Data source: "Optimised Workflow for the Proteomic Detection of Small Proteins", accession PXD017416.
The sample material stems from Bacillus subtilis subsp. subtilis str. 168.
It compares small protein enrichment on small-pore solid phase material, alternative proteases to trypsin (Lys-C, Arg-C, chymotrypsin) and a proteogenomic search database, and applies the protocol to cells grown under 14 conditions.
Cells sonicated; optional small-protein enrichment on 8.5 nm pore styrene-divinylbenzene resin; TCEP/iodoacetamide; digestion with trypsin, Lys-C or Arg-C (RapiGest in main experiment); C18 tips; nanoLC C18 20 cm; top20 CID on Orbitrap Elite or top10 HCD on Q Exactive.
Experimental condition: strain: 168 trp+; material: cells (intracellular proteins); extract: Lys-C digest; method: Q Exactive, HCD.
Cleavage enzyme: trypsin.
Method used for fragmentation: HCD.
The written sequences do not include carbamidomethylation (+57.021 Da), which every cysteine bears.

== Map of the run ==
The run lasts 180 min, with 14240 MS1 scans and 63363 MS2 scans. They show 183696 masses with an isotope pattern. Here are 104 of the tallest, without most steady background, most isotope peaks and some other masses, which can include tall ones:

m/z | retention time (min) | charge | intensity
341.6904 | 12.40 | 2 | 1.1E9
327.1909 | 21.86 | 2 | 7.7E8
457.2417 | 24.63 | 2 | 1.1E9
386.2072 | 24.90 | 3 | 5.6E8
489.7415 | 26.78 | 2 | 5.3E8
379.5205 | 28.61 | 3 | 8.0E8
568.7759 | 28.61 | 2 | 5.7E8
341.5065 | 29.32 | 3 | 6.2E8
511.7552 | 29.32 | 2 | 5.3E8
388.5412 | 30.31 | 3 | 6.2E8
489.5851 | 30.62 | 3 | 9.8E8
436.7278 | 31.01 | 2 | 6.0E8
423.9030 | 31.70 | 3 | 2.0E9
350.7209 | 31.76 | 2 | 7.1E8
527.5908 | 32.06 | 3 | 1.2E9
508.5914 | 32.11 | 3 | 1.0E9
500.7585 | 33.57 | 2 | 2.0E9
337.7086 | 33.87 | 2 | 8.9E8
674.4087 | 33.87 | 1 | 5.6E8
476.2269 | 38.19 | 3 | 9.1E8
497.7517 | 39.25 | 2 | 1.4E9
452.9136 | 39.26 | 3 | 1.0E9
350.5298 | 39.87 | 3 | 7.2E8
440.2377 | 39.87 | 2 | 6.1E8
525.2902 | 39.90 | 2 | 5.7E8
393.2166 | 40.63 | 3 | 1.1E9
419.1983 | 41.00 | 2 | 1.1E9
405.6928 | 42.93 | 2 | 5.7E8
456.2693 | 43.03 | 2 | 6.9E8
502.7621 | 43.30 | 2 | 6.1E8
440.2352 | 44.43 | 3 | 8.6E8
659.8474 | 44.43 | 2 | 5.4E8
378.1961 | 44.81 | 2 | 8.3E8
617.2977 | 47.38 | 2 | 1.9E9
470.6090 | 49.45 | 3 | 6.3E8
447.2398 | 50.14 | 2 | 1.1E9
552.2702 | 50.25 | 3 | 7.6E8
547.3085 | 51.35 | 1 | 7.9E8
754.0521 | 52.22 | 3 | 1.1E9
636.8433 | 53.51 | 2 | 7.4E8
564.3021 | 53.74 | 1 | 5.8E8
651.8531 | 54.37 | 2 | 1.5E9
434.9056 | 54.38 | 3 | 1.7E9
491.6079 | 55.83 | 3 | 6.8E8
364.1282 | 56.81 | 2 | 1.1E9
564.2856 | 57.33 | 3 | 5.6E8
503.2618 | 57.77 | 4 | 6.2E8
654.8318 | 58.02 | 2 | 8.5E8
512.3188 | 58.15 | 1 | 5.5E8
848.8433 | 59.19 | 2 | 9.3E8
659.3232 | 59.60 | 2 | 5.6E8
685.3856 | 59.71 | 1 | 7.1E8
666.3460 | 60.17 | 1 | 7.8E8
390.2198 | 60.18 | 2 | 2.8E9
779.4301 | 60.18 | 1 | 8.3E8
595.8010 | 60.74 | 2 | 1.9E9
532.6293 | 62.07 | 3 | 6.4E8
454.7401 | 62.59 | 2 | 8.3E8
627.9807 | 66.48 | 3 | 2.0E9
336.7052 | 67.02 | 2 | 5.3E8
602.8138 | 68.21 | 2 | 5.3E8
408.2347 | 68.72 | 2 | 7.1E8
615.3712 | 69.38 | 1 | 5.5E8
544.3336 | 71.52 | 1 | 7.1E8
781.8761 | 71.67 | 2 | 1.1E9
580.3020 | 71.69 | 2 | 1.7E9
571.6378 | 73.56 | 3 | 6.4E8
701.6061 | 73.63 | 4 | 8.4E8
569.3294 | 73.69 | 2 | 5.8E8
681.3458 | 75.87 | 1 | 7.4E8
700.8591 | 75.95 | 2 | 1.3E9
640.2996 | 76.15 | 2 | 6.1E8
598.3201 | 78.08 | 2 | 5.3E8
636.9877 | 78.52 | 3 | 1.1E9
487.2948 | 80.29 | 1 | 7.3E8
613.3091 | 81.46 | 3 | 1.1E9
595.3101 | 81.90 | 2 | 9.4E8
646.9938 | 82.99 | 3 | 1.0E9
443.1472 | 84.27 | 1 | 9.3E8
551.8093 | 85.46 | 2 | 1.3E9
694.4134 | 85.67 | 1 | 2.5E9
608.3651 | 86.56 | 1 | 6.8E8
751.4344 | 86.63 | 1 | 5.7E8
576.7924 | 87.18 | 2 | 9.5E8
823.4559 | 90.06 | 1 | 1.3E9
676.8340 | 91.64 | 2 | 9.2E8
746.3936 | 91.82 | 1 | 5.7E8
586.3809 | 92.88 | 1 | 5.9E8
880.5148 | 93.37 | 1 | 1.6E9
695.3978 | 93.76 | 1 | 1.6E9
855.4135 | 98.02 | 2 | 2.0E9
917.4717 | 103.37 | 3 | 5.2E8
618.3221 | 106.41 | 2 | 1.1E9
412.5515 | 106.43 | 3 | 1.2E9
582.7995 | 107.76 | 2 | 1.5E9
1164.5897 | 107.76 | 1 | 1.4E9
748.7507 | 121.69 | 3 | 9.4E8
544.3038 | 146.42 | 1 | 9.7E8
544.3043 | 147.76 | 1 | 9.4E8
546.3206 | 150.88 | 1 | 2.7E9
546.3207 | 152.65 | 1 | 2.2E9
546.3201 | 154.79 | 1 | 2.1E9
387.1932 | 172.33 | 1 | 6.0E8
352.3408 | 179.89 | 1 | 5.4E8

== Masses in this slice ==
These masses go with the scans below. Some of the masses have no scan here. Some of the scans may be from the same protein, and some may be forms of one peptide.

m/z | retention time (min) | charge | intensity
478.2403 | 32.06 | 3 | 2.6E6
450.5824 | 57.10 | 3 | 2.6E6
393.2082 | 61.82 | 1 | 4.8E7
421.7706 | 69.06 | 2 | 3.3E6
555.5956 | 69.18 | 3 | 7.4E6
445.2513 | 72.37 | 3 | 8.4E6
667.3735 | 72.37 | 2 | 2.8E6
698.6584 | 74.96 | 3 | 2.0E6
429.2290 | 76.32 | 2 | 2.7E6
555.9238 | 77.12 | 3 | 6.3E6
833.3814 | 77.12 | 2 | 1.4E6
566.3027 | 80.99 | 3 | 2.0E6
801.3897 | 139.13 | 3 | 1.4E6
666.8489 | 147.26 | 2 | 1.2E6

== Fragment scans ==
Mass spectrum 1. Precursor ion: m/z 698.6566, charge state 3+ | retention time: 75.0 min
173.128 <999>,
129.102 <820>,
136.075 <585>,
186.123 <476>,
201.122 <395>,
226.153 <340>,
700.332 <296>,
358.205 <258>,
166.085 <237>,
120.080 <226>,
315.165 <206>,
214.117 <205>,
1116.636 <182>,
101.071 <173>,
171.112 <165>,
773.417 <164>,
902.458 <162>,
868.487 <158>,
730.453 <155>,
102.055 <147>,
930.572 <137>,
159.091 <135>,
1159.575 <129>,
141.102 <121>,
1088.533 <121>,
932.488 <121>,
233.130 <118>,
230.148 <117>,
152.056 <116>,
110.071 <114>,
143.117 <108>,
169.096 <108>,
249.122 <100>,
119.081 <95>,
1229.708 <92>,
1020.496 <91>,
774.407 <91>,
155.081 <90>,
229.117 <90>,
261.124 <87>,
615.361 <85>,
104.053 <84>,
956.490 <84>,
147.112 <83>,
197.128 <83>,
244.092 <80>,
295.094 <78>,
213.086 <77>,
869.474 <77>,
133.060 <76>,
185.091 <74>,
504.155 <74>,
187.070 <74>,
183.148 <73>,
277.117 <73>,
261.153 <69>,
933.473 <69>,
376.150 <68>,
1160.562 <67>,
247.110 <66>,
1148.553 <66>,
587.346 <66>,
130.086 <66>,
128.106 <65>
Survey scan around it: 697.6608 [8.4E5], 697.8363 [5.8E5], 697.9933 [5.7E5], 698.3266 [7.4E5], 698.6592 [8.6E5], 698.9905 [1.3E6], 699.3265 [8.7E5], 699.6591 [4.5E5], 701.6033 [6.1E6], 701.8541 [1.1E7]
Best hit: TVNVEGGMM(+15.99)AWEGETKPKN
Confidence in the match: 55%
Not ruled out: TVNVEGGM(+15.99)MAWEGETKPKN (confidence 45%)
The doubt is over which residue is modified.
From: Putative sulfurtransferase YtwF (ytwF, O32072)
Labelled peaks, taking the likeliest candidate:
173.128 <999> (a2),
129.102 <820> (unknown),
136.075 <585> (unknown),
186.123 <476> (unknown),
201.122 <395> (b2),
226.153 <340> (unknown),
700.332 <296> (unknown),
358.205 <258> (y3),
166.085 <237> (unknown),
120.080 <226> (unknown),
315.165 <206> (b3),
214.117 <205> (unknown),
1116.636 <182> (unknown),
101.071 <173> (unknown),
171.112 <165> (unknown),
773.417 <164> (y7),
902.458 <162> (y8),
868.487 <158> (unknown),
730.453 <155> (unknown),
102.055 <147> (E immonium),
930.572 <137> (unknown),
159.091 <135> (W immonium),
1159.575 <129> (y10),
141.102 <121> (unknown),
1088.533 <121> (y9),
932.488 <121> (unknown),
233.130 <118> (unknown),
230.148 <117> (unknown),
152.056 <116> (unknown),
110.071 <114> (unknown),
143.117 <108> (unknown),
169.096 <108> (unknown),
249.122 <100> (unknown),
119.081 <95> (unknown),
1229.708 <92> (unknown),
1020.496 <91> (unknown),
774.407 <91> (unknown),
155.081 <90> (unknown),
229.117 <90> (unknown),
261.124 <87> (unknown),
615.361 <85> (unknown),
104.053 <84> (M immonium),
956.490 <84> (unknown),
147.112 <83> (unknown),
197.128 <83> (unknown),
244.092 <80> (internal-EGG),
295.094 <78> (unknown),
213.086 <77> (unknown),
869.474 <77> (unknown),
133.060 <76> (y1),
185.091 <74> (unknown),
504.155 <74> (unknown),
187.070 <74> (unknown),
183.148 <73> (unknown),
277.117 <73> (unknown),
261.153 <69> (y2),
933.473 <69> (unknown),
376.150 <68> (unknown),
1160.562 <67> (unknown),
247.110 <66> (unknown),
1148.553 <66> (unknown),
587.346 <66> (y5),
130.086 <66> (unknown),
128.106 <65> (unknown)

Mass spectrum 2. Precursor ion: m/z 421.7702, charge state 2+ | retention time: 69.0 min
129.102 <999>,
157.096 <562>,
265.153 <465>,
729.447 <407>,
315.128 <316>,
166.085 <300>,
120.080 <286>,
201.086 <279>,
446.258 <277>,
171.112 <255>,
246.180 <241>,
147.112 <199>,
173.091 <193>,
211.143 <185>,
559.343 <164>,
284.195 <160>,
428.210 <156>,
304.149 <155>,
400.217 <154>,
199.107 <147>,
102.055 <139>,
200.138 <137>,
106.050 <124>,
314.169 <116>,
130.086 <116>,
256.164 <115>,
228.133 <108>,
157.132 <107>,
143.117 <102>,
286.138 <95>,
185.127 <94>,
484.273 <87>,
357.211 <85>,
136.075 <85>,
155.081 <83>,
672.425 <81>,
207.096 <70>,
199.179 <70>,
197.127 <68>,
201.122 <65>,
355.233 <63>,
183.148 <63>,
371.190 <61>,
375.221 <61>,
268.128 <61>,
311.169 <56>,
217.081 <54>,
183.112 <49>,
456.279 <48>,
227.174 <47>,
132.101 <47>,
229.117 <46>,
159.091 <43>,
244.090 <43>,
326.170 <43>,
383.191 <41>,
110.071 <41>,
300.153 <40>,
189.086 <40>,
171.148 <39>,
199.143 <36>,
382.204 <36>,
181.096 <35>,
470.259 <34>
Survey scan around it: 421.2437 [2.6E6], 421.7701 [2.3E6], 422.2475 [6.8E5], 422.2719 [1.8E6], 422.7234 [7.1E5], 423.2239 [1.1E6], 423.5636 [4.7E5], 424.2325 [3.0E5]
Best hit: IGLIAEVK
Confidence in the match: 99%
From: Indole-3-glycerol phosphate synthase (trpC, A0AAQ3EP57)
Labelled peaks:
129.102 <999> (y1-H2O),
157.096 <562> (unknown),
265.153 <465> (unknown),
729.447 <407> (y7),
315.128 <316> (unknown),
166.085 <300> (unknown),
120.080 <286> (unknown),
201.086 <279> (unknown),
446.258 <277> (y4),
171.112 <255> (b2),
246.180 <241> (y2),
147.112 <199> (y1),
173.091 <193> (unknown),
211.143 <185> (unknown),
559.343 <164> (y5),
284.195 <160> (b3),
428.210 <156> (unknown),
304.149 <155> (unknown),
400.217 <154> (unknown),
199.107 <147> (unknown),
102.055 <139> (E immonium),
200.138 <137> (unknown),
106.050 <124> (unknown),
314.169 <116> (internal-IAE),
130.086 <116> (y1-NH3),
256.164 <115> (unknown),
228.133 <108> (unknown),
157.132 <107> (unknown),
143.117 <102> (a2),
286.138 <95> (unknown),
185.127 <94> (unknown),
484.273 <87> (unknown),
357.211 <85> (y3-H2O),
136.075 <85> (unknown),
155.081 <83> (unknown),
672.425 <81> (y6),
207.096 <70> (unknown),
199.179 <70> (unknown),
197.127 <68> (unknown),
201.122 <65> (unknown),
355.233 <63> (internal-GLIA),
183.148 <63> (unknown),
371.190 <61> (unknown),
375.221 <61> (y3),
268.128 <61> (unknown),
311.169 <56> (unknown),
217.081 <54> (unknown),
183.112 <49> (unknown),
456.279 <48> (unknown),
227.174 <47> (unknown),
132.101 <47> (unknown),
229.117 <46> (unknown),
159.091 <43> (unknown),
244.090 <43> (unknown),
326.170 <43> (unknown),
383.191 <41> (unknown),
110.071 <41> (unknown),
300.153 <40> (internal-AEV),
189.086 <40> (unknown),
171.148 <39> (unknown),
199.143 <36> (unknown),
382.204 <36> (unknown),
181.096 <35> (unknown),
470.259 <34> (unknown)

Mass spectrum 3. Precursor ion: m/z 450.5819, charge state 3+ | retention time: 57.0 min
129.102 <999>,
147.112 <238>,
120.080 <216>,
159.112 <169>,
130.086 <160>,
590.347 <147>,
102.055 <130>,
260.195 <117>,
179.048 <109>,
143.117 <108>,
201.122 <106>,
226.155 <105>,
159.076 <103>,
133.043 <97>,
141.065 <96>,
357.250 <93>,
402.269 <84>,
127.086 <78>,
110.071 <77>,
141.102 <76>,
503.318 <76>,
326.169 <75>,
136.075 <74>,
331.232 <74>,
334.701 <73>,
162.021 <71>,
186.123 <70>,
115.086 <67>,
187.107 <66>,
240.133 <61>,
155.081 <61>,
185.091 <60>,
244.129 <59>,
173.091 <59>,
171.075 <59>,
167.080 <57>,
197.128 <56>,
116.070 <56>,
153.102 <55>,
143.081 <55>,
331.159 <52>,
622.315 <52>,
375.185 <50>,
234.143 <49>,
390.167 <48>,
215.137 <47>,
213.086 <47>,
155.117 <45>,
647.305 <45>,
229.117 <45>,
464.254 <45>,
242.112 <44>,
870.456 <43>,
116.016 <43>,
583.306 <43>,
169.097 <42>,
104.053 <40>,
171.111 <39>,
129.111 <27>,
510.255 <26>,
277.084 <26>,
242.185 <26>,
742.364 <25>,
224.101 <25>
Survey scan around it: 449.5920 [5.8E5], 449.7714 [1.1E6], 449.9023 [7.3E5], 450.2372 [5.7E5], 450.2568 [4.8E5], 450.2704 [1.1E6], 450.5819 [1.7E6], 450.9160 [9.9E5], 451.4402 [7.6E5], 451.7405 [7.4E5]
Best hit: M(+15.99)EIKEISTAALK
Confidence in the match: 99%
From: Putative sulfurtransferase YtwF (ytwF, O32072)
Labelled peaks:
129.102 <999> (y1-H2O),
147.112 <238> (y1),
120.080 <216> (unknown),
159.112 <169> (unknown),
130.086 <160> (y1-NH3),
590.347 <147> (y6),
102.055 <130> (E immonium),
260.195 <117> (y2),
179.048 <109> (unknown),
143.117 <108> (unknown),
201.122 <106> (unknown),
226.155 <105> (unknown),
159.076 <103> (unknown),
133.043 <97> (unknown),
141.065 <96> (unknown),
357.250 <93> (unknown),
402.269 <84> (y4),
127.086 <78> (unknown),
110.071 <77> (unknown),
141.102 <76> (unknown),
503.318 <76> (y5),
326.169 <75> (b3-CH4SO),
136.075 <74> (unknown),
331.232 <74> (y3),
334.701 <73> (unknown),
162.021 <71> (unknown),
186.123 <70> (unknown),
115.086 <67> (unknown),
187.107 <66> (unknown),
240.133 <61> (unknown),
155.081 <61> (unknown),
185.091 <60> (unknown),
244.129 <59> (unknown),
173.091 <59> (unknown),
171.075 <59> (unknown),
167.080 <57> (unknown),
197.128 <56> (unknown),
116.070 <56> (unknown),
153.102 <55> (unknown),
143.081 <55> (unknown),
331.159 <52> (unknown),
622.315 <52> (unknown),
375.185 <50> (unknown),
234.143 <49> (unknown),
390.167 <48> (b3),
215.137 <47> (unknown),
213.086 <47> (b2-CH4SO),
155.117 <45> (unknown),
647.305 <45> (b5),
229.117 <45> (unknown),
464.254 <45> (unknown),
242.112 <44> (unknown),
870.456 <43> (unknown),
116.016 <43> (unknown),
583.306 <43> (b5-CH4SO),
169.097 <42> (unknown),
104.053 <40> (M immonium),
171.111 <39> (unknown),
129.111 <27> (unknown),
510.255 <26> (b9^2),
277.084 <26> (b2),
242.185 <26> (y2-H2O),
742.364 <25> (unknown),
224.101 <25> (unknown)

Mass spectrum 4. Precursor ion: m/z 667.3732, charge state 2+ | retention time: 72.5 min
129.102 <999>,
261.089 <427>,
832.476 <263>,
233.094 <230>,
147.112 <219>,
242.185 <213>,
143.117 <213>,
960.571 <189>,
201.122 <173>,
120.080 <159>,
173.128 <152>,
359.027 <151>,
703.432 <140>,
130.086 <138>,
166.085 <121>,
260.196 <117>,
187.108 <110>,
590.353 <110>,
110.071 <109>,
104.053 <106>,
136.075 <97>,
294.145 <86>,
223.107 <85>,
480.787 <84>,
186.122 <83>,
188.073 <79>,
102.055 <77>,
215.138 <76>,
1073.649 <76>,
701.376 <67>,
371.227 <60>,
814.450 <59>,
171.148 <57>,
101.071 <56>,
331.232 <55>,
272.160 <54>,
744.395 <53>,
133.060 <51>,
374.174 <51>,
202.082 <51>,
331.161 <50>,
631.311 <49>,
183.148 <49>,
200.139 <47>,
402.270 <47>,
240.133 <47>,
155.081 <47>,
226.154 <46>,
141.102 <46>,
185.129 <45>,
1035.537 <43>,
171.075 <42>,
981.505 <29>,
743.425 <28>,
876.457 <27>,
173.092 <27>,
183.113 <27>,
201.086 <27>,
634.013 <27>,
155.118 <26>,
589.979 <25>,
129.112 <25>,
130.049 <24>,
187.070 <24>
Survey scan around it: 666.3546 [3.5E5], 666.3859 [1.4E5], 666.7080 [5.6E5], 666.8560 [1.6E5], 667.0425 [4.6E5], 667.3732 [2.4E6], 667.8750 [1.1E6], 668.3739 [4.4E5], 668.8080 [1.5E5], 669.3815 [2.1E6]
Compared with scan 3, the neutral mass is about 15.99 Da lighter. Recurring here: that scan's y1, y2, y3, y4 and y6. Shifted by that mass: scan 3's b2 to 261.09, b3 to 374.17, b5 to 631.31.
Best hit: MEIKEISTAALK
Confidence in the match: 99%
From: Putative sulfurtransferase YtwF (ytwF, O32072)
Labelled peaks:
129.102 <999> (y1-H2O),
261.089 <427> (b2),
832.476 <263> (y8),
233.094 <230> (a2),
147.112 <219> (y1),
242.185 <213> (y2-H2O),
143.117 <213> (unknown),
960.571 <189> (y9),
201.122 <173> (unknown),
120.080 <159> (unknown),
173.128 <152> (unknown),
359.027 <151> (unknown),
703.432 <140> (y7),
130.086 <138> (y1-NH3),
166.085 <121> (unknown),
260.196 <117> (y2),
187.108 <110> (unknown),
590.353 <110> (y6),
110.071 <109> (unknown),
104.053 <106> (M immonium),
136.075 <97> (unknown),
294.145 <86> (unknown),
223.107 <85> (unknown),
480.787 <84> (y9^2),
186.122 <83> (unknown),
188.073 <79> (unknown),
102.055 <77> (E immonium),
215.138 <76> (unknown),
1073.649 <76> (y10),
701.376 <67> (unknown),
371.227 <60> (internal-EIK),
814.450 <59> (unknown),
171.148 <57> (unknown),
101.071 <56> (unknown),
331.232 <55> (y3),
272.160 <54> (unknown),
744.395 <53> (b6),
133.060 <51> (unknown),
374.174 <51> (b3),
202.082 <51> (unknown),
331.161 <50> (internal-STAA),
631.311 <49> (b5),
183.148 <49> (unknown),
200.139 <47> (unknown),
402.270 <47> (y4),
240.133 <47> (unknown),
155.081 <47> (unknown),
226.154 <46> (unknown),
141.102 <46> (unknown),
185.129 <45> (unknown),
1035.537 <43> (unknown),
171.075 <42> (unknown),
981.505 <29> (unknown),
743.425 <28> (unknown),
876.457 <27> (unknown),
173.092 <27> (unknown),
183.113 <27> (unknown),
201.086 <27> (unknown),
634.013 <27> (unknown),
155.118 <26> (unknown),
589.979 <25> (unknown),
129.112 <25> (unknown),
130.049 <24> (unknown),
187.070 <24> (unknown)

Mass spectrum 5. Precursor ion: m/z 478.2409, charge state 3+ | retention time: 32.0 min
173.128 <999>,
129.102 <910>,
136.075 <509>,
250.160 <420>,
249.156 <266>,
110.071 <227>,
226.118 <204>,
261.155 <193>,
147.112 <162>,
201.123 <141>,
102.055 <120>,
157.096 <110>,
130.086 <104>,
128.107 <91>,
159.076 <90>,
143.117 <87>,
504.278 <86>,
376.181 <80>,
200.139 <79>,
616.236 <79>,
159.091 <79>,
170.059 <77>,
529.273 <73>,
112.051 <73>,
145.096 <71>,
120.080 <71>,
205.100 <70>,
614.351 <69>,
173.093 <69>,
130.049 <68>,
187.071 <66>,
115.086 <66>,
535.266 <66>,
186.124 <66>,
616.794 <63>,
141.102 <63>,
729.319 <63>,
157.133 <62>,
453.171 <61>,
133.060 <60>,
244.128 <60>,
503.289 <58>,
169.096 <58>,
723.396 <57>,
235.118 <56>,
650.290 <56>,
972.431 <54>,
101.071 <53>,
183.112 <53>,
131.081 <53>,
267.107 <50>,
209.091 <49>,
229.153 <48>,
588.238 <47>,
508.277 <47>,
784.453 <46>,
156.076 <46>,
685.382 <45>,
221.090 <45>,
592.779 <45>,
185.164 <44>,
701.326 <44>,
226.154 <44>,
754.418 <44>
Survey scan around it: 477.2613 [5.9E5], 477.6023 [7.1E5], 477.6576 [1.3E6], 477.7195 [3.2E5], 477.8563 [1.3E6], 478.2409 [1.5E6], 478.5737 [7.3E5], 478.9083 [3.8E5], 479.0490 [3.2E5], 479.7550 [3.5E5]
Best hit: SIYGEEHIKDNK
Confidence in the match: 99%
From: SPbeta prophage-derived uncharacterized lipoprotein YokB (yokB, O32005)
Labelled peaks:
173.128 <999> (a2),
129.102 <910> (y1-H2O),
136.075 <509> (Y immonium),
250.160 <420> (unknown),
249.156 <266> (unknown),
110.071 <227> (H immonium),
226.118 <204> (unknown),
261.155 <193> (y2),
147.112 <162> (y1),
201.123 <141> (b2),
102.055 <120> (E immonium),
157.096 <110> (unknown),
130.086 <104> (y1-NH3),
128.107 <91> (unknown),
159.076 <90> (unknown),
143.117 <87> (unknown),
504.278 <86> (y4),
376.181 <80> (y3),
200.139 <79> (unknown),
616.236 <79> (unknown),
159.091 <79> (unknown),
170.059 <77> (unknown),
529.273 <73> (b9^2),
112.051 <73> (unknown),
145.096 <71> (unknown),
120.080 <71> (unknown),
205.100 <70> (unknown),
614.351 <69> (unknown),
173.093 <69> (unknown),
130.049 <68> (unknown),
187.071 <66> (unknown),
115.086 <66> (unknown),
535.266 <66> (y9^2),
186.124 <66> (unknown),
616.794 <63> (y10^2),
141.102 <63> (unknown),
729.319 <63> (unknown),
157.133 <62> (unknown),
453.171 <61> (internal-GEEH),
133.060 <60> (unknown),
244.128 <60> (y2-NH3),
503.289 <58> (unknown),
169.096 <58> (unknown),
723.396 <57> (unknown),
235.118 <56> (unknown),
650.290 <56> (unknown),
972.431 <54> (unknown),
101.071 <53> (unknown),
183.112 <53> (b2-H2O),
131.081 <53> (y2^2),
267.107 <50> (unknown),
209.091 <49> (unknown),
229.153 <48> (unknown),
588.238 <47> (unknown),
508.277 <47> (unknown),
784.453 <46> (unknown),
156.076 <46> (unknown),
685.382 <45> (unknown),
221.090 <45> (unknown),
592.779 <45> (unknown),
185.164 <44> (unknown),
701.326 <44> (unknown),
226.154 <44> (unknown),
754.418 <44> (y6)

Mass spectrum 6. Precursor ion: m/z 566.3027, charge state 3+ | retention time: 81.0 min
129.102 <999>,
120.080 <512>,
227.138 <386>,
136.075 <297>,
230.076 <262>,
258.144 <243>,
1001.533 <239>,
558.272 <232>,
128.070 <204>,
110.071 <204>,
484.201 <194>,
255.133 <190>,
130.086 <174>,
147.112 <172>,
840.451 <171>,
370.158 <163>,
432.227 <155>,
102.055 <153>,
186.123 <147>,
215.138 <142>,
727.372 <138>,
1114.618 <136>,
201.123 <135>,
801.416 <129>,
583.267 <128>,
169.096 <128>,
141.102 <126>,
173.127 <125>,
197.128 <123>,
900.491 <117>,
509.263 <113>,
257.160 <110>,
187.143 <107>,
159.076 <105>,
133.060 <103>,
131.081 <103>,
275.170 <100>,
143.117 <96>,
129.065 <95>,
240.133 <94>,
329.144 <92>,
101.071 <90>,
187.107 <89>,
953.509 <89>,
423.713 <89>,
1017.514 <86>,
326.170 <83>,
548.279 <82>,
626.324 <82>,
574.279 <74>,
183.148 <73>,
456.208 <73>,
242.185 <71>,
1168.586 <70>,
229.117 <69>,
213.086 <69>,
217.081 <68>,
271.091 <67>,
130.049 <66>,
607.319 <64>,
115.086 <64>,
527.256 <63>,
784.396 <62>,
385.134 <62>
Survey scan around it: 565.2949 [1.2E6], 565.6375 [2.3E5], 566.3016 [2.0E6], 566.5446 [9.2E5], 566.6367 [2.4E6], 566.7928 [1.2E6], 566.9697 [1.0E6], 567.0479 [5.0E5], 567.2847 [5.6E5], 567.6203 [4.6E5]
Best hit: no peptide assigned

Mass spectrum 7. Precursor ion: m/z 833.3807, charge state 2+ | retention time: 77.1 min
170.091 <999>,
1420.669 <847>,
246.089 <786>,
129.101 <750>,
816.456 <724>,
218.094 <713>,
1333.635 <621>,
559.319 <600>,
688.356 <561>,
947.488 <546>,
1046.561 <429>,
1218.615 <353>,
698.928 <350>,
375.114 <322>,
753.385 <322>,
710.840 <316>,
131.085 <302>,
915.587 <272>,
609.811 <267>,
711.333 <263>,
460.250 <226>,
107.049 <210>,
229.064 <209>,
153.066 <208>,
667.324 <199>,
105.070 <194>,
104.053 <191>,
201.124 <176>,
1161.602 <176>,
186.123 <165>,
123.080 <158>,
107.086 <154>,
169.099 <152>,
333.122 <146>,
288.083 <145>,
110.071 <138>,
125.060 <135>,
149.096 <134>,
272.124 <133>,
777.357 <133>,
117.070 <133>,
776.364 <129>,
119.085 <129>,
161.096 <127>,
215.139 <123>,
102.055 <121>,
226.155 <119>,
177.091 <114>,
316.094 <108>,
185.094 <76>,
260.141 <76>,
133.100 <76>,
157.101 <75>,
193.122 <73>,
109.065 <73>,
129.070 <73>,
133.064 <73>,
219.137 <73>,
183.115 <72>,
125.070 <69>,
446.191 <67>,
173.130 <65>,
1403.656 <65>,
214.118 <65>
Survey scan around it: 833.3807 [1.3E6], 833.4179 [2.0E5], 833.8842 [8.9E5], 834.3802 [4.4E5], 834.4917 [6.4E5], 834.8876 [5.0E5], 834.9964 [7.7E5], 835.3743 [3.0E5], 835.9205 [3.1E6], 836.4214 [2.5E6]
Best hit: NMSN(+0.98)GDVMKEVRVEG
Confidence in the match: 99%
From: Peptidyl-prolyl cis-trans isomerase B (ppiB, P35137)
Labelled peaks:
170.091 <999> (unknown),
1420.669 <847> (y13),
246.089 <786> (b2),
129.101 <750> (unknown),
816.456 <724> (y7),
218.094 <713> (a2),
1333.635 <621> (y12),
559.319 <600> (y5),
688.356 <561> (y6),
947.488 <546> (y8),
1046.561 <429> (y9),
1218.615 <353> (y11),
698.928 <350> (unknown),
375.114 <322> (internal-SN(+0.98)GD),
753.385 <322> (unknown),
710.840 <316> (y13^2),
131.085 <302> (unknown),
915.587 <272> (unknown),
609.811 <267> (y11^2),
711.333 <263> (unknown),
460.250 <226> (y4),
107.049 <210> (unknown),
229.064 <209> (b2-NH3),
153.066 <208> (unknown),
667.324 <199> (y12^2),
105.070 <194> (unknown),
104.053 <191> (M immonium),
201.124 <176> (unknown),
1161.602 <176> (y10),
186.123 <165> (unknown),
123.080 <158> (unknown),
107.086 <154> (unknown),
169.099 <152> (unknown),
333.122 <146> (b3),
288.083 <145> (internal-N(+0.98)GD),
110.071 <138> (unknown),
125.060 <135> (unknown),
149.096 <134> (unknown),
272.124 <133> (internal-GDV),
777.357 <133> (unknown),
117.070 <133> (unknown),
776.364 <129> (y14^2),
119.085 <129> (unknown),
161.096 <127> (unknown),
215.139 <123> (unknown),
102.055 <121> (E immonium),
226.155 <119> (unknown),
177.091 <114> (unknown),
316.094 <108> (b3-NH3),
185.094 <76> (unknown),
260.141 <76> (internal-MK),
133.100 <76> (unknown),
157.101 <75> (unknown),
193.122 <73> (unknown),
109.065 <73> (unknown),
129.070 <73> (unknown),
133.064 <73> (unknown),
219.137 <73> (unknown),
183.115 <72> (unknown),
125.070 <69> (unknown),
446.191 <67> (unknown),
173.130 <65> (unknown),
1403.656 <65> (y13-NH3),
214.118 <65> (unknown)

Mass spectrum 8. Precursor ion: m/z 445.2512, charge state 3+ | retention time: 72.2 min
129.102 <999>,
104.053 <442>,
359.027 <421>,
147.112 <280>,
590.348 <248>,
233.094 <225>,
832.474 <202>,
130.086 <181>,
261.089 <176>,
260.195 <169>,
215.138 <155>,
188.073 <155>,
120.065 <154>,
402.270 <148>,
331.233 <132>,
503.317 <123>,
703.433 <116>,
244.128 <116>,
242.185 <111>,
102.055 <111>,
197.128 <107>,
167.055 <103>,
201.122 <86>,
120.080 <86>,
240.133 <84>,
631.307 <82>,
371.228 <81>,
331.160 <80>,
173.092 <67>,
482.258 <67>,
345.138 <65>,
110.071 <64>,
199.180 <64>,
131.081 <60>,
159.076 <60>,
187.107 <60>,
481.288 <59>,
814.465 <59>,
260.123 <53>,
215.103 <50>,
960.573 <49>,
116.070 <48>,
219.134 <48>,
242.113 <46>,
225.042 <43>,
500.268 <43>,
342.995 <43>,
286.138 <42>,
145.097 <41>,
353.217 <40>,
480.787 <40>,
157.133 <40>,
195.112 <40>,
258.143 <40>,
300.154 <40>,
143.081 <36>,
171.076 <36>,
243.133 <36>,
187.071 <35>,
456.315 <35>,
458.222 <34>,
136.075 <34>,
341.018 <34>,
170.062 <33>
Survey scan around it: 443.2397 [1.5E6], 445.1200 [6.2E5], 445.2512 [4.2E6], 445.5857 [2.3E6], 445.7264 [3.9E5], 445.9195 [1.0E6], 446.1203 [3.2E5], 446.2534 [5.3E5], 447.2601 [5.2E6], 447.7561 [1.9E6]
Same neutral mass as scan 4, in a different charge state and at about the same time. The peaks in common include scan 4's y2, y3, y4, y6, y7, y8, y9 and y9^2.
Best hit: MEIKEISTAALK
Confidence in the match: 99%
From: Putative sulfurtransferase YtwF (ytwF, O32072)
Labelled peaks:
129.102 <999> (y1-H2O),
104.053 <442> (M immonium),
359.027 <421> (unknown),
147.112 <280> (y1),
590.348 <248> (y6),
233.094 <225> (a2),
832.474 <202> (y8),
130.086 <181> (y1-NH3),
261.089 <176> (b2),
260.195 <169> (y2),
215.138 <155> (unknown),
188.073 <155> (unknown),
120.065 <154> (unknown),
402.270 <148> (y4),
331.233 <132> (y3),
503.317 <123> (y5),
703.433 <116> (y7),
244.128 <116> (internal-TAA),
242.185 <111> (y2-H2O),
102.055 <111> (E immonium),
197.128 <107> (unknown),
167.055 <103> (unknown),
201.122 <86> (unknown),
120.080 <86> (unknown),
240.133 <84> (unknown),
631.307 <82> (b5),
371.228 <81> (internal-EIK),
331.160 <80> (internal-STAA),
173.092 <67> (unknown),
482.258 <67> (unknown),
345.138 <65> (unknown),
110.071 <64> (unknown),
199.180 <64> (unknown),
131.081 <60> (unknown),
159.076 <60> (unknown),
187.107 <60> (unknown),
481.288 <59> (unknown),
814.465 <59> (y8-H2O),
260.123 <53> (internal-STA),
215.103 <50> (unknown),
960.573 <49> (y9),
116.070 <48> (unknown),
219.134 <48> (unknown),
242.113 <46> (internal-STA-H2O),
225.042 <43> (unknown),
500.268 <43> (internal-EIKE),
342.995 <43> (unknown),
286.138 <42> (unknown),
145.097 <41> (unknown),
353.217 <40> (internal-EIK-H2O),
480.787 <40> (y9^2),
157.133 <40> (unknown),
195.112 <40> (unknown),
258.143 <40> (unknown),
300.154 <40> (unknown),
143.081 <36> (unknown),
171.076 <36> (unknown),
243.133 <36> (unknown),
187.071 <35> (unknown),
456.315 <35> (unknown),
458.222 <34> (b8-NH3^2),
136.075 <34> (unknown),
341.018 <34> (unknown),
170.062 <33> (unknown)

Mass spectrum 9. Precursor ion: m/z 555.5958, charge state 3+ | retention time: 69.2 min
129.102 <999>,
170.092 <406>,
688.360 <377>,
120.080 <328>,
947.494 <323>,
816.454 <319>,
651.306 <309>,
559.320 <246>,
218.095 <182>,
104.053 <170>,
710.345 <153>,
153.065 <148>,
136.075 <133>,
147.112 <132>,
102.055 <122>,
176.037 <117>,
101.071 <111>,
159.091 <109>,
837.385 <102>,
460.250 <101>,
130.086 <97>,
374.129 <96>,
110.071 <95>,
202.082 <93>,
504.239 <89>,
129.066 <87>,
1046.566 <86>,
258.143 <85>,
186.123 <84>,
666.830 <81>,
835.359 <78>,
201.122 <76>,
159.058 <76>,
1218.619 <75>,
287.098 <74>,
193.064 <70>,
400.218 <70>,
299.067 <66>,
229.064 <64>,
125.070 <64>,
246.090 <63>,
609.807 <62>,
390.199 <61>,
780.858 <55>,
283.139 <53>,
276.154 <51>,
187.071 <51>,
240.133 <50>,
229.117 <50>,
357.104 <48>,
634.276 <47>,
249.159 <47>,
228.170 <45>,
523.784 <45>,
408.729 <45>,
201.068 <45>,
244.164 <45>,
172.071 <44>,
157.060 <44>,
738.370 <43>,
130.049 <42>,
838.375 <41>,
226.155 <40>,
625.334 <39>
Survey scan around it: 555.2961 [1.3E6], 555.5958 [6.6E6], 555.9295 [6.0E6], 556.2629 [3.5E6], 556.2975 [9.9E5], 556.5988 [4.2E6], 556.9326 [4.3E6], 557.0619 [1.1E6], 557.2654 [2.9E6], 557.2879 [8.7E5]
Relative to scan 7, this peptide measures about 0.98 Da lighter. The peaks in common include scan 7's y4, y5, y6, y7, y8, y9, y11 and y11^2. Moved by the same mass, divided by the ion's charge: that scan's y12^2 to 666.83, y13^2 to 710.35.
Best hit: NMSNGDVMKEVRVEG
Confidence in the match: 99%
From: Peptidyl-prolyl cis-trans isomerase B (ppiB, P35137)
Labelled peaks:
129.102 <999> (unknown),
170.092 <406> (unknown),
688.360 <377> (y6),
120.080 <328> (unknown),
947.494 <323> (y8),
816.454 <319> (y7),
651.306 <309> (unknown),
559.320 <246> (y5),
218.095 <182> (a2),
104.053 <170> (M immonium),
710.345 <153> (y13^2),
153.065 <148> (unknown),
136.075 <133> (unknown),
147.112 <132> (unknown),
102.055 <122> (E immonium),
176.037 <117> (unknown),
101.071 <111> (unknown),
159.091 <109> (unknown),
837.385 <102> (unknown),
460.250 <101> (y4),
130.086 <97> (unknown),
374.129 <96> (internal-SNGD),
110.071 <95> (unknown),
202.082 <93> (unknown),
504.239 <89> (unknown),
129.066 <87> (unknown),
1046.566 <86> (y9),
258.143 <85> (unknown),
186.123 <84> (unknown),
666.830 <81> (y12^2),
835.359 <78> (unknown),
201.122 <76> (unknown),
159.058 <76> (unknown),
1218.619 <75> (y11),
287.098 <74> (internal-NGD),
193.064 <70> (unknown),
400.218 <70> (y7-NH3^2),
299.067 <66> (unknown),
229.064 <64> (b2-NH3),
125.070 <64> (unknown),
246.090 <63> (b2),
609.807 <62> (y11^2),
390.199 <61> (unknown),
780.858 <55> (unknown),
283.139 <53> (unknown),
276.154 <51> (unknown),
187.071 <51> (y2-H2O),
240.133 <50> (unknown),
229.117 <50> (unknown),
357.104 <48> (unknown),
634.276 <47> (unknown),
249.159 <47> (unknown),
228.170 <45> (unknown),
523.784 <45> (y9^2),
408.729 <45> (y7^2),
201.068 <45> (unknown),
244.164 <45> (unknown),
172.071 <44> (unknown),
157.060 <44> (unknown),
738.370 <43> (unknown),
130.049 <42> (unknown),
838.375 <41> (unknown),
226.155 <40> (unknown),
625.334 <39> (unknown)

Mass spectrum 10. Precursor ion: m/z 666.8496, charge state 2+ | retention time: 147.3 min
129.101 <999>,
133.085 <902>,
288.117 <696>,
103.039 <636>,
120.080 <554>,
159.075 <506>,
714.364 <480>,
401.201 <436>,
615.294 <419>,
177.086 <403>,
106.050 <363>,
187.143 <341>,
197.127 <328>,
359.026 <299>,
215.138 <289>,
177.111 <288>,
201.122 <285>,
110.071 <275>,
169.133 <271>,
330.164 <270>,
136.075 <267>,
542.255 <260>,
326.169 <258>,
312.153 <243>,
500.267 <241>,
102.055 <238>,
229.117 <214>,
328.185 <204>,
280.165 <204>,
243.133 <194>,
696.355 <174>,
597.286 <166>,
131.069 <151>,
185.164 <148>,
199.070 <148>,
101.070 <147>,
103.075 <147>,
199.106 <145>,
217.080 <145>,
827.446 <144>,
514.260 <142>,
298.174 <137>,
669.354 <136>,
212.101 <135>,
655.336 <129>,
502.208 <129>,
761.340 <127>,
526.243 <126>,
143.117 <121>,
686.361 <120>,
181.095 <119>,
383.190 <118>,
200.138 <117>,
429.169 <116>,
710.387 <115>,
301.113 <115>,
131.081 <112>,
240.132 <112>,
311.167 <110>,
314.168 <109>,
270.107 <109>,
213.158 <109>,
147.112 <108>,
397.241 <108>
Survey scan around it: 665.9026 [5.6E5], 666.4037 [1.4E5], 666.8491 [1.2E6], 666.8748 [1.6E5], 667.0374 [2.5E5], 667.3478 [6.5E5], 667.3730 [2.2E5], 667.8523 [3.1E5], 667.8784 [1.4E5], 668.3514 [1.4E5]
Best hit: TGEIVDVIDTIAS
Confidence in the match: 99%
From: Uncharacterized protein YtzB (ytzB, O32065)
Labelled peaks:
129.101 <999> (unknown),
133.085 <902> (unknown),
288.117 <696> (b3),
103.039 <636> (unknown),
120.080 <554> (unknown),
159.075 <506> (b2),
714.364 <480> (b7),
401.201 <436> (b4),
615.294 <419> (b6),
177.086 <403> (y2),
106.050 <363> (y1),
187.143 <341> (unknown),
197.127 <328> (unknown),
359.026 <299> (unknown),
215.138 <289> (unknown),
177.111 <288> (unknown),
201.122 <285> (unknown),
110.071 <275> (unknown),
169.133 <271> (unknown),
330.164 <270> (internal-IDT),
136.075 <267> (unknown),
542.255 <260> (unknown),
326.169 <258> (unknown),
312.153 <243> (internal-IDT-H2O),
500.267 <241> (b5),
102.055 <238> (E immonium),
229.117 <214> (unknown),
328.185 <204> (internal-IVD),
280.165 <204> (unknown),
243.133 <194> (unknown),
696.355 <174> (b7-H2O),
597.286 <166> (b6-H2O),
131.069 <151> (unknown),
185.164 <148> (unknown),
199.070 <148> (unknown),
101.070 <147> (unknown),
103.075 <147> (unknown),
199.106 <145> (unknown),
217.080 <145> (unknown),
827.446 <144> (b8),
514.260 <142> (unknown),
298.174 <137> (unknown),
669.354 <136> (unknown),
212.101 <135> (unknown),
655.336 <129> (unknown),
502.208 <129> (unknown),
761.340 <127> (unknown),
526.243 <126> (unknown),
143.117 <121> (unknown),
686.361 <120> (unknown),
181.095 <119> (unknown),
383.190 <118> (b4-H2O),
200.138 <117> (unknown),
429.169 <116> (unknown),
710.387 <115> (unknown),
301.113 <115> (unknown),
131.081 <112> (a2),
240.132 <112> (unknown),
311.167 <110> (unknown),
314.168 <109> (internal-VDV),
270.107 <109> (b3-H2O),
213.158 <109> (unknown),
147.112 <108> (unknown),
397.241 <108> (unknown)

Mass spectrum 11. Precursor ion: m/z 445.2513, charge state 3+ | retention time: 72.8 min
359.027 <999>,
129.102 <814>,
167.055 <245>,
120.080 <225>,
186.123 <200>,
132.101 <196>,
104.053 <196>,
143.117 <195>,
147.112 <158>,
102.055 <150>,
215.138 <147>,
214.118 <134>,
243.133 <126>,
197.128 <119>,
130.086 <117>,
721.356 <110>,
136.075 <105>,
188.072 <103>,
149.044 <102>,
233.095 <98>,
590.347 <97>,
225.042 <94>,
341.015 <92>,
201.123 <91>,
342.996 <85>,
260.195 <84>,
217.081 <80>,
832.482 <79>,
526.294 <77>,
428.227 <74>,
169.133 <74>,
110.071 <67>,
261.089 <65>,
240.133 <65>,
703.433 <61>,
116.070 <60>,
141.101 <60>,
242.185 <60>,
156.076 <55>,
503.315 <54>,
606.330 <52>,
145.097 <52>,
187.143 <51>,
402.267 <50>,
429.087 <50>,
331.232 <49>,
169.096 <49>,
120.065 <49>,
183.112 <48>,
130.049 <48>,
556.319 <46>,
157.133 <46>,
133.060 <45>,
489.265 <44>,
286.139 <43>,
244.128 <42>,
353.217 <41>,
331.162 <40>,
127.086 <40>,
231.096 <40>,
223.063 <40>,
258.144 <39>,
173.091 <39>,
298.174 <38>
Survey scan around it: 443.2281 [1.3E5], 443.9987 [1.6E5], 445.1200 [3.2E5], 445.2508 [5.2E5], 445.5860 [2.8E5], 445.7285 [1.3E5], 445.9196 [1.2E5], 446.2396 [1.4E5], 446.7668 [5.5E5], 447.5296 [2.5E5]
The same neutral mass as scan 4, in a different charge state and at about the same time. Shared peaks include scan 4's b2, y1, y2, y3, y4, y6 and y7.
Best hit: MEIKEISTAALK
Confidence in the match: 99%
From: Putative sulfurtransferase YtwF (ytwF, O32072)
Labelled peaks:
359.027 <999> (unknown),
129.102 <814> (y1-H2O),
167.055 <245> (unknown),
120.080 <225> (unknown),
186.123 <200> (unknown),
132.101 <196> (unknown),
104.053 <196> (M immonium),
143.117 <195> (unknown),
147.112 <158> (y1),
102.055 <150> (E immonium),
215.138 <147> (unknown),
214.118 <134> (unknown),
243.133 <126> (unknown),
197.128 <119> (unknown),
130.086 <117> (y1-NH3),
721.356 <110> (unknown),
136.075 <105> (unknown),
188.072 <103> (unknown),
149.044 <102> (unknown),
233.095 <98> (a2),
590.347 <97> (y6),
225.042 <94> (unknown),
341.015 <92> (unknown),
201.123 <91> (unknown),
342.996 <85> (unknown),
260.195 <84> (y2),
217.081 <80> (unknown),
832.482 <79> (unknown),
526.294 <77> (unknown),
428.227 <74> (unknown),
169.133 <74> (unknown),
110.071 <67> (unknown),
261.089 <65> (b2),
240.133 <65> (unknown),
703.433 <61> (y7),
116.070 <60> (unknown),
141.101 <60> (unknown),
242.185 <60> (y2-H2O),
156.076 <55> (unknown),
503.315 <54> (y5),
606.330 <52> (unknown),
145.097 <52> (unknown),
187.143 <51> (unknown),
402.267 <50> (y4),
429.087 <50> (unknown),
331.232 <49> (y3),
169.096 <49> (unknown),
120.065 <49> (unknown),
183.112 <48> (unknown),
130.049 <48> (unknown),
556.319 <46> (unknown),
157.133 <46> (unknown),
133.060 <45> (unknown),
489.265 <44> (unknown),
286.139 <43> (unknown),
244.128 <42> (unknown),
353.217 <41> (unknown),
331.162 <40> (unknown),
127.086 <40> (unknown),
231.096 <40> (unknown),
223.063 <40> (unknown),
258.144 <39> (unknown),
173.091 <39> (unknown),
298.174 <38> (unknown)

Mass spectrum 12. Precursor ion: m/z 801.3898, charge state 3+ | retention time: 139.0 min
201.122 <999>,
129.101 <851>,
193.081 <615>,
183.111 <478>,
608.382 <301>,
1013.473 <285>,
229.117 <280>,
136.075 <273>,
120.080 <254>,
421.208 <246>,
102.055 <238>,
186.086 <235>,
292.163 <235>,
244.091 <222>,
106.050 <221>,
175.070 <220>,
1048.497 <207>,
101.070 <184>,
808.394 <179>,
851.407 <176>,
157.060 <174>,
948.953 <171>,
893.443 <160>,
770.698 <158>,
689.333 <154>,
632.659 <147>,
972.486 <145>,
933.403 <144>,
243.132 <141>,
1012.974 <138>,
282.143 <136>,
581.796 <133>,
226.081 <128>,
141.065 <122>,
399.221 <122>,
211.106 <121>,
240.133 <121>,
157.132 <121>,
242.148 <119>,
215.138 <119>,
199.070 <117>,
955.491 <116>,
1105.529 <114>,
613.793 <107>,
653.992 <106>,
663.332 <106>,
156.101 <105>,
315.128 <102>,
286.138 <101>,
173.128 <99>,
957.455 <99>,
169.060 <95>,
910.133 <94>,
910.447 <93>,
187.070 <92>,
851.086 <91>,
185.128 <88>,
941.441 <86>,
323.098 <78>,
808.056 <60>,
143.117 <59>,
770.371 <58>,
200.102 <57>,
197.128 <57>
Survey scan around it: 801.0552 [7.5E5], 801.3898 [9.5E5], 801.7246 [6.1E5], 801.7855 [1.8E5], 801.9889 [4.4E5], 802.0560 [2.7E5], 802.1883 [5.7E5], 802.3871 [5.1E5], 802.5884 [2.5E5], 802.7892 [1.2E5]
Best hit: YKEIESTLQDEADRFAQALSS at M+1
Confidence in the match: 90%
From: Uncharacterized protein YccF (yccF, O34478)
Labelled peaks:
201.122 <999> (unknown),
129.101 <851> (unknown),
193.081 <615> (y2),
183.111 <478> (unknown),
608.382 <301> (unknown),
1013.473 <285> (b17^2 M+1),
229.117 <280> (unknown),
136.075 <273> (Y immonium),
120.080 <254> (F immonium),
421.208 <246> (b3),
102.055 <238> (E immonium),
186.086 <235> (unknown),
292.163 <235> (b2),
244.091 <222> (unknown),
106.050 <221> (y1),
175.070 <220> (y2-H2O),
1048.497 <207> (b18^2),
101.070 <184> (Q immonium),
808.394 <179> (unknown),
851.407 <176> (b7),
157.060 <174> (unknown),
948.953 <171> (b16^2),
893.443 <160> (unknown),
770.698 <158> (unknown),
689.333 <154> (unknown),
632.659 <147> (unknown),
972.486 <145> (unknown),
933.403 <144> (unknown),
243.132 <141> (unknown),
1012.974 <138> (b17^2),
282.143 <136> (unknown),
581.796 <133> (unknown),
226.081 <128> (unknown),
141.065 <122> (unknown),
399.221 <122> (unknown),
211.106 <121> (b3^2),
240.133 <121> (unknown),
157.132 <121> (unknown),
242.148 <119> (unknown),
215.138 <119> (unknown),
199.070 <117> (unknown),
955.491 <116> (unknown),
1105.529 <114> (unknown),
613.793 <107> (unknown),
653.992 <106> (unknown),
663.332 <106> (b5),
156.101 <105> (unknown),
315.128 <102> (unknown),
286.138 <101> (unknown),
173.128 <99> (unknown),
957.455 <99> (unknown),
169.060 <95> (unknown),
910.133 <94> (unknown),
910.447 <93> (unknown),
187.070 <92> (unknown),
851.086 <91> (unknown),
185.128 <88> (unknown),
941.441 <86> (unknown),
323.098 <78> (unknown),
808.056 <60> (unknown),
143.117 <59> (unknown),
770.371 <58> (unknown),
200.102 <57> (unknown),
197.128 <57> (unknown)

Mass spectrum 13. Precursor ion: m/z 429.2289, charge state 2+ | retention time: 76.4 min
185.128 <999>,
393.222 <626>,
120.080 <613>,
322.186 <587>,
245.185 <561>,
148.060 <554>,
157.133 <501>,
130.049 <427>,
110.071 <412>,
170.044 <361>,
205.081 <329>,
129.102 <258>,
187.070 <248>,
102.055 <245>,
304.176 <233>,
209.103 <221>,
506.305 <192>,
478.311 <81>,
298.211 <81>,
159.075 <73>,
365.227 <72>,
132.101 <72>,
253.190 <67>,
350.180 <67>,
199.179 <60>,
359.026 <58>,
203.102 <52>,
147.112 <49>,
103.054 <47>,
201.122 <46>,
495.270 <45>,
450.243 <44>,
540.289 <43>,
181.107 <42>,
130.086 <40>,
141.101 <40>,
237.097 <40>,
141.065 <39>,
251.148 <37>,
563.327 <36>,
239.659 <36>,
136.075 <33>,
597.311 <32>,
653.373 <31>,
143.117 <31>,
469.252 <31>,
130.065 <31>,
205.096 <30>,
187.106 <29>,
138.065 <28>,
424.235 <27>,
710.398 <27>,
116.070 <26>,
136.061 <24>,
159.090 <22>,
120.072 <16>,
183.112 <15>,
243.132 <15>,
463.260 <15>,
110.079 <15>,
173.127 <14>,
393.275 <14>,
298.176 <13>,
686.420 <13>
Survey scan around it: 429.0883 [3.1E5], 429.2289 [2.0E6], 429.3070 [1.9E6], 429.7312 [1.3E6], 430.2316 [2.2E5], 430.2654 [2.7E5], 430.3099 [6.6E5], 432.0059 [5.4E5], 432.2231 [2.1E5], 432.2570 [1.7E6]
Best hit: AIHALFGE
Confidence in the match: 95%
From: Indole-3-glycerol phosphate synthase (trpC, A0AAQ3EP57)
Labelled peaks:
185.128 <999> (b2),
393.222 <626> (b4),
120.080 <613> (F immonium),
322.186 <587> (b3),
245.185 <561> (unknown),
148.060 <554> (y1),
157.133 <501> (a2),
130.049 <427> (y1-H2O),
110.071 <412> (H immonium),
170.044 <361> (unknown),
205.081 <329> (y2),
129.102 <258> (unknown),
187.070 <248> (y2-H2O),
102.055 <245> (E immonium),
304.176 <233> (b3-H2O),
209.103 <221> (internal-HA),
506.305 <192> (b5),
478.311 <81> (a5),
298.211 <81> (unknown),
159.075 <73> (unknown),
365.227 <72> (a4),
132.101 <72> (unknown),
253.190 <67> (unknown),
350.180 <67> (unknown),
199.179 <60> (unknown),
359.026 <58> (unknown),
203.102 <52> (unknown),
147.112 <49> (unknown),
103.054 <47> (unknown),
201.122 <46> (unknown),
495.270 <45> (unknown),
450.243 <44> (unknown),
540.289 <43> (unknown),
181.107 <42> (internal-HA-CO),
130.086 <40> (unknown),
141.101 <40> (unknown),
237.097 <40> (unknown),
141.065 <39> (unknown),
251.148 <37> (internal-IH),
563.327 <36> (unknown),
239.659 <36> (unknown),
136.075 <33> (unknown),
597.311 <32> (unknown),
653.373 <31> (b6),
143.117 <31> (unknown),
469.252 <31> (internal-HALF),
130.065 <31> (unknown),
205.096 <30> (internal-FG),
187.106 <29> (unknown),
138.065 <28> (unknown),
424.235 <27> (unknown),
710.398 <27> (b7),
116.070 <26> (unknown),
136.061 <24> (unknown),
159.090 <22> (unknown),
120.072 <16> (unknown),
183.112 <15> (unknown),
243.132 <15> (unknown),
463.260 <15> (unknown),
110.079 <15> (unknown),
173.127 <14> (unknown),
393.275 <14> (unknown),
298.176 <13> (unknown),
686.420 <13> (unknown)

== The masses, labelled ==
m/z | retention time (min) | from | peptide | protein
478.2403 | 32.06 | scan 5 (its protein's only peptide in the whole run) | SIYGEEHIKDNK | yokB (rests on one peptide)
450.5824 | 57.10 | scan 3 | M(+15.99)EIKEISTAALK | ytwF
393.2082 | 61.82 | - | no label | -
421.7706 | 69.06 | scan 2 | IGLIAEVK | trpC
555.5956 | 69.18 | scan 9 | NMSNGDVMKEVRVEG | ppiB
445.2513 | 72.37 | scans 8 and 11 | MEIKEISTAALK | ytwF
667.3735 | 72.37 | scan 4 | MEIKEISTAALK | ytwF
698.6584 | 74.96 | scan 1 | TVNVEGGMM(+15.99)AWEGETKPKN (site uncertain) | ytwF
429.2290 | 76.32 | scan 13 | AIHALFGE | trpC
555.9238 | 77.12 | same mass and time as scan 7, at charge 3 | NMSN(+0.98)GDVMKEVRVEG | ppiB
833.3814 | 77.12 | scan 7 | NMSN(+0.98)GDVMKEVRVEG | ppiB
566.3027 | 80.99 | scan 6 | no label | -
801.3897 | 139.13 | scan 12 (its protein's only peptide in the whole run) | YKEIESTLQDEADRFAQALSS at M+1 | yccF (rests on one peptide)
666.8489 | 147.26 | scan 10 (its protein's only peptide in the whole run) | TGEIVDVIDTIAS | ytzB (rests on one peptide)

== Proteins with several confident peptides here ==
- Scans 1, 3, 4, 8 and 11: 2 peptides of Putative sulfurtransferase YtwF (ytwF, O32072). These scans cover residues 1-12 and 85-103 of its 103 residues.
- Scans 2 and 13: 2 peptides of Indole-3-glycerol phosphate synthase (trpC, A0AAQ3EP57). These scans cover residues 40-47 and 243-250 of its 250 residues.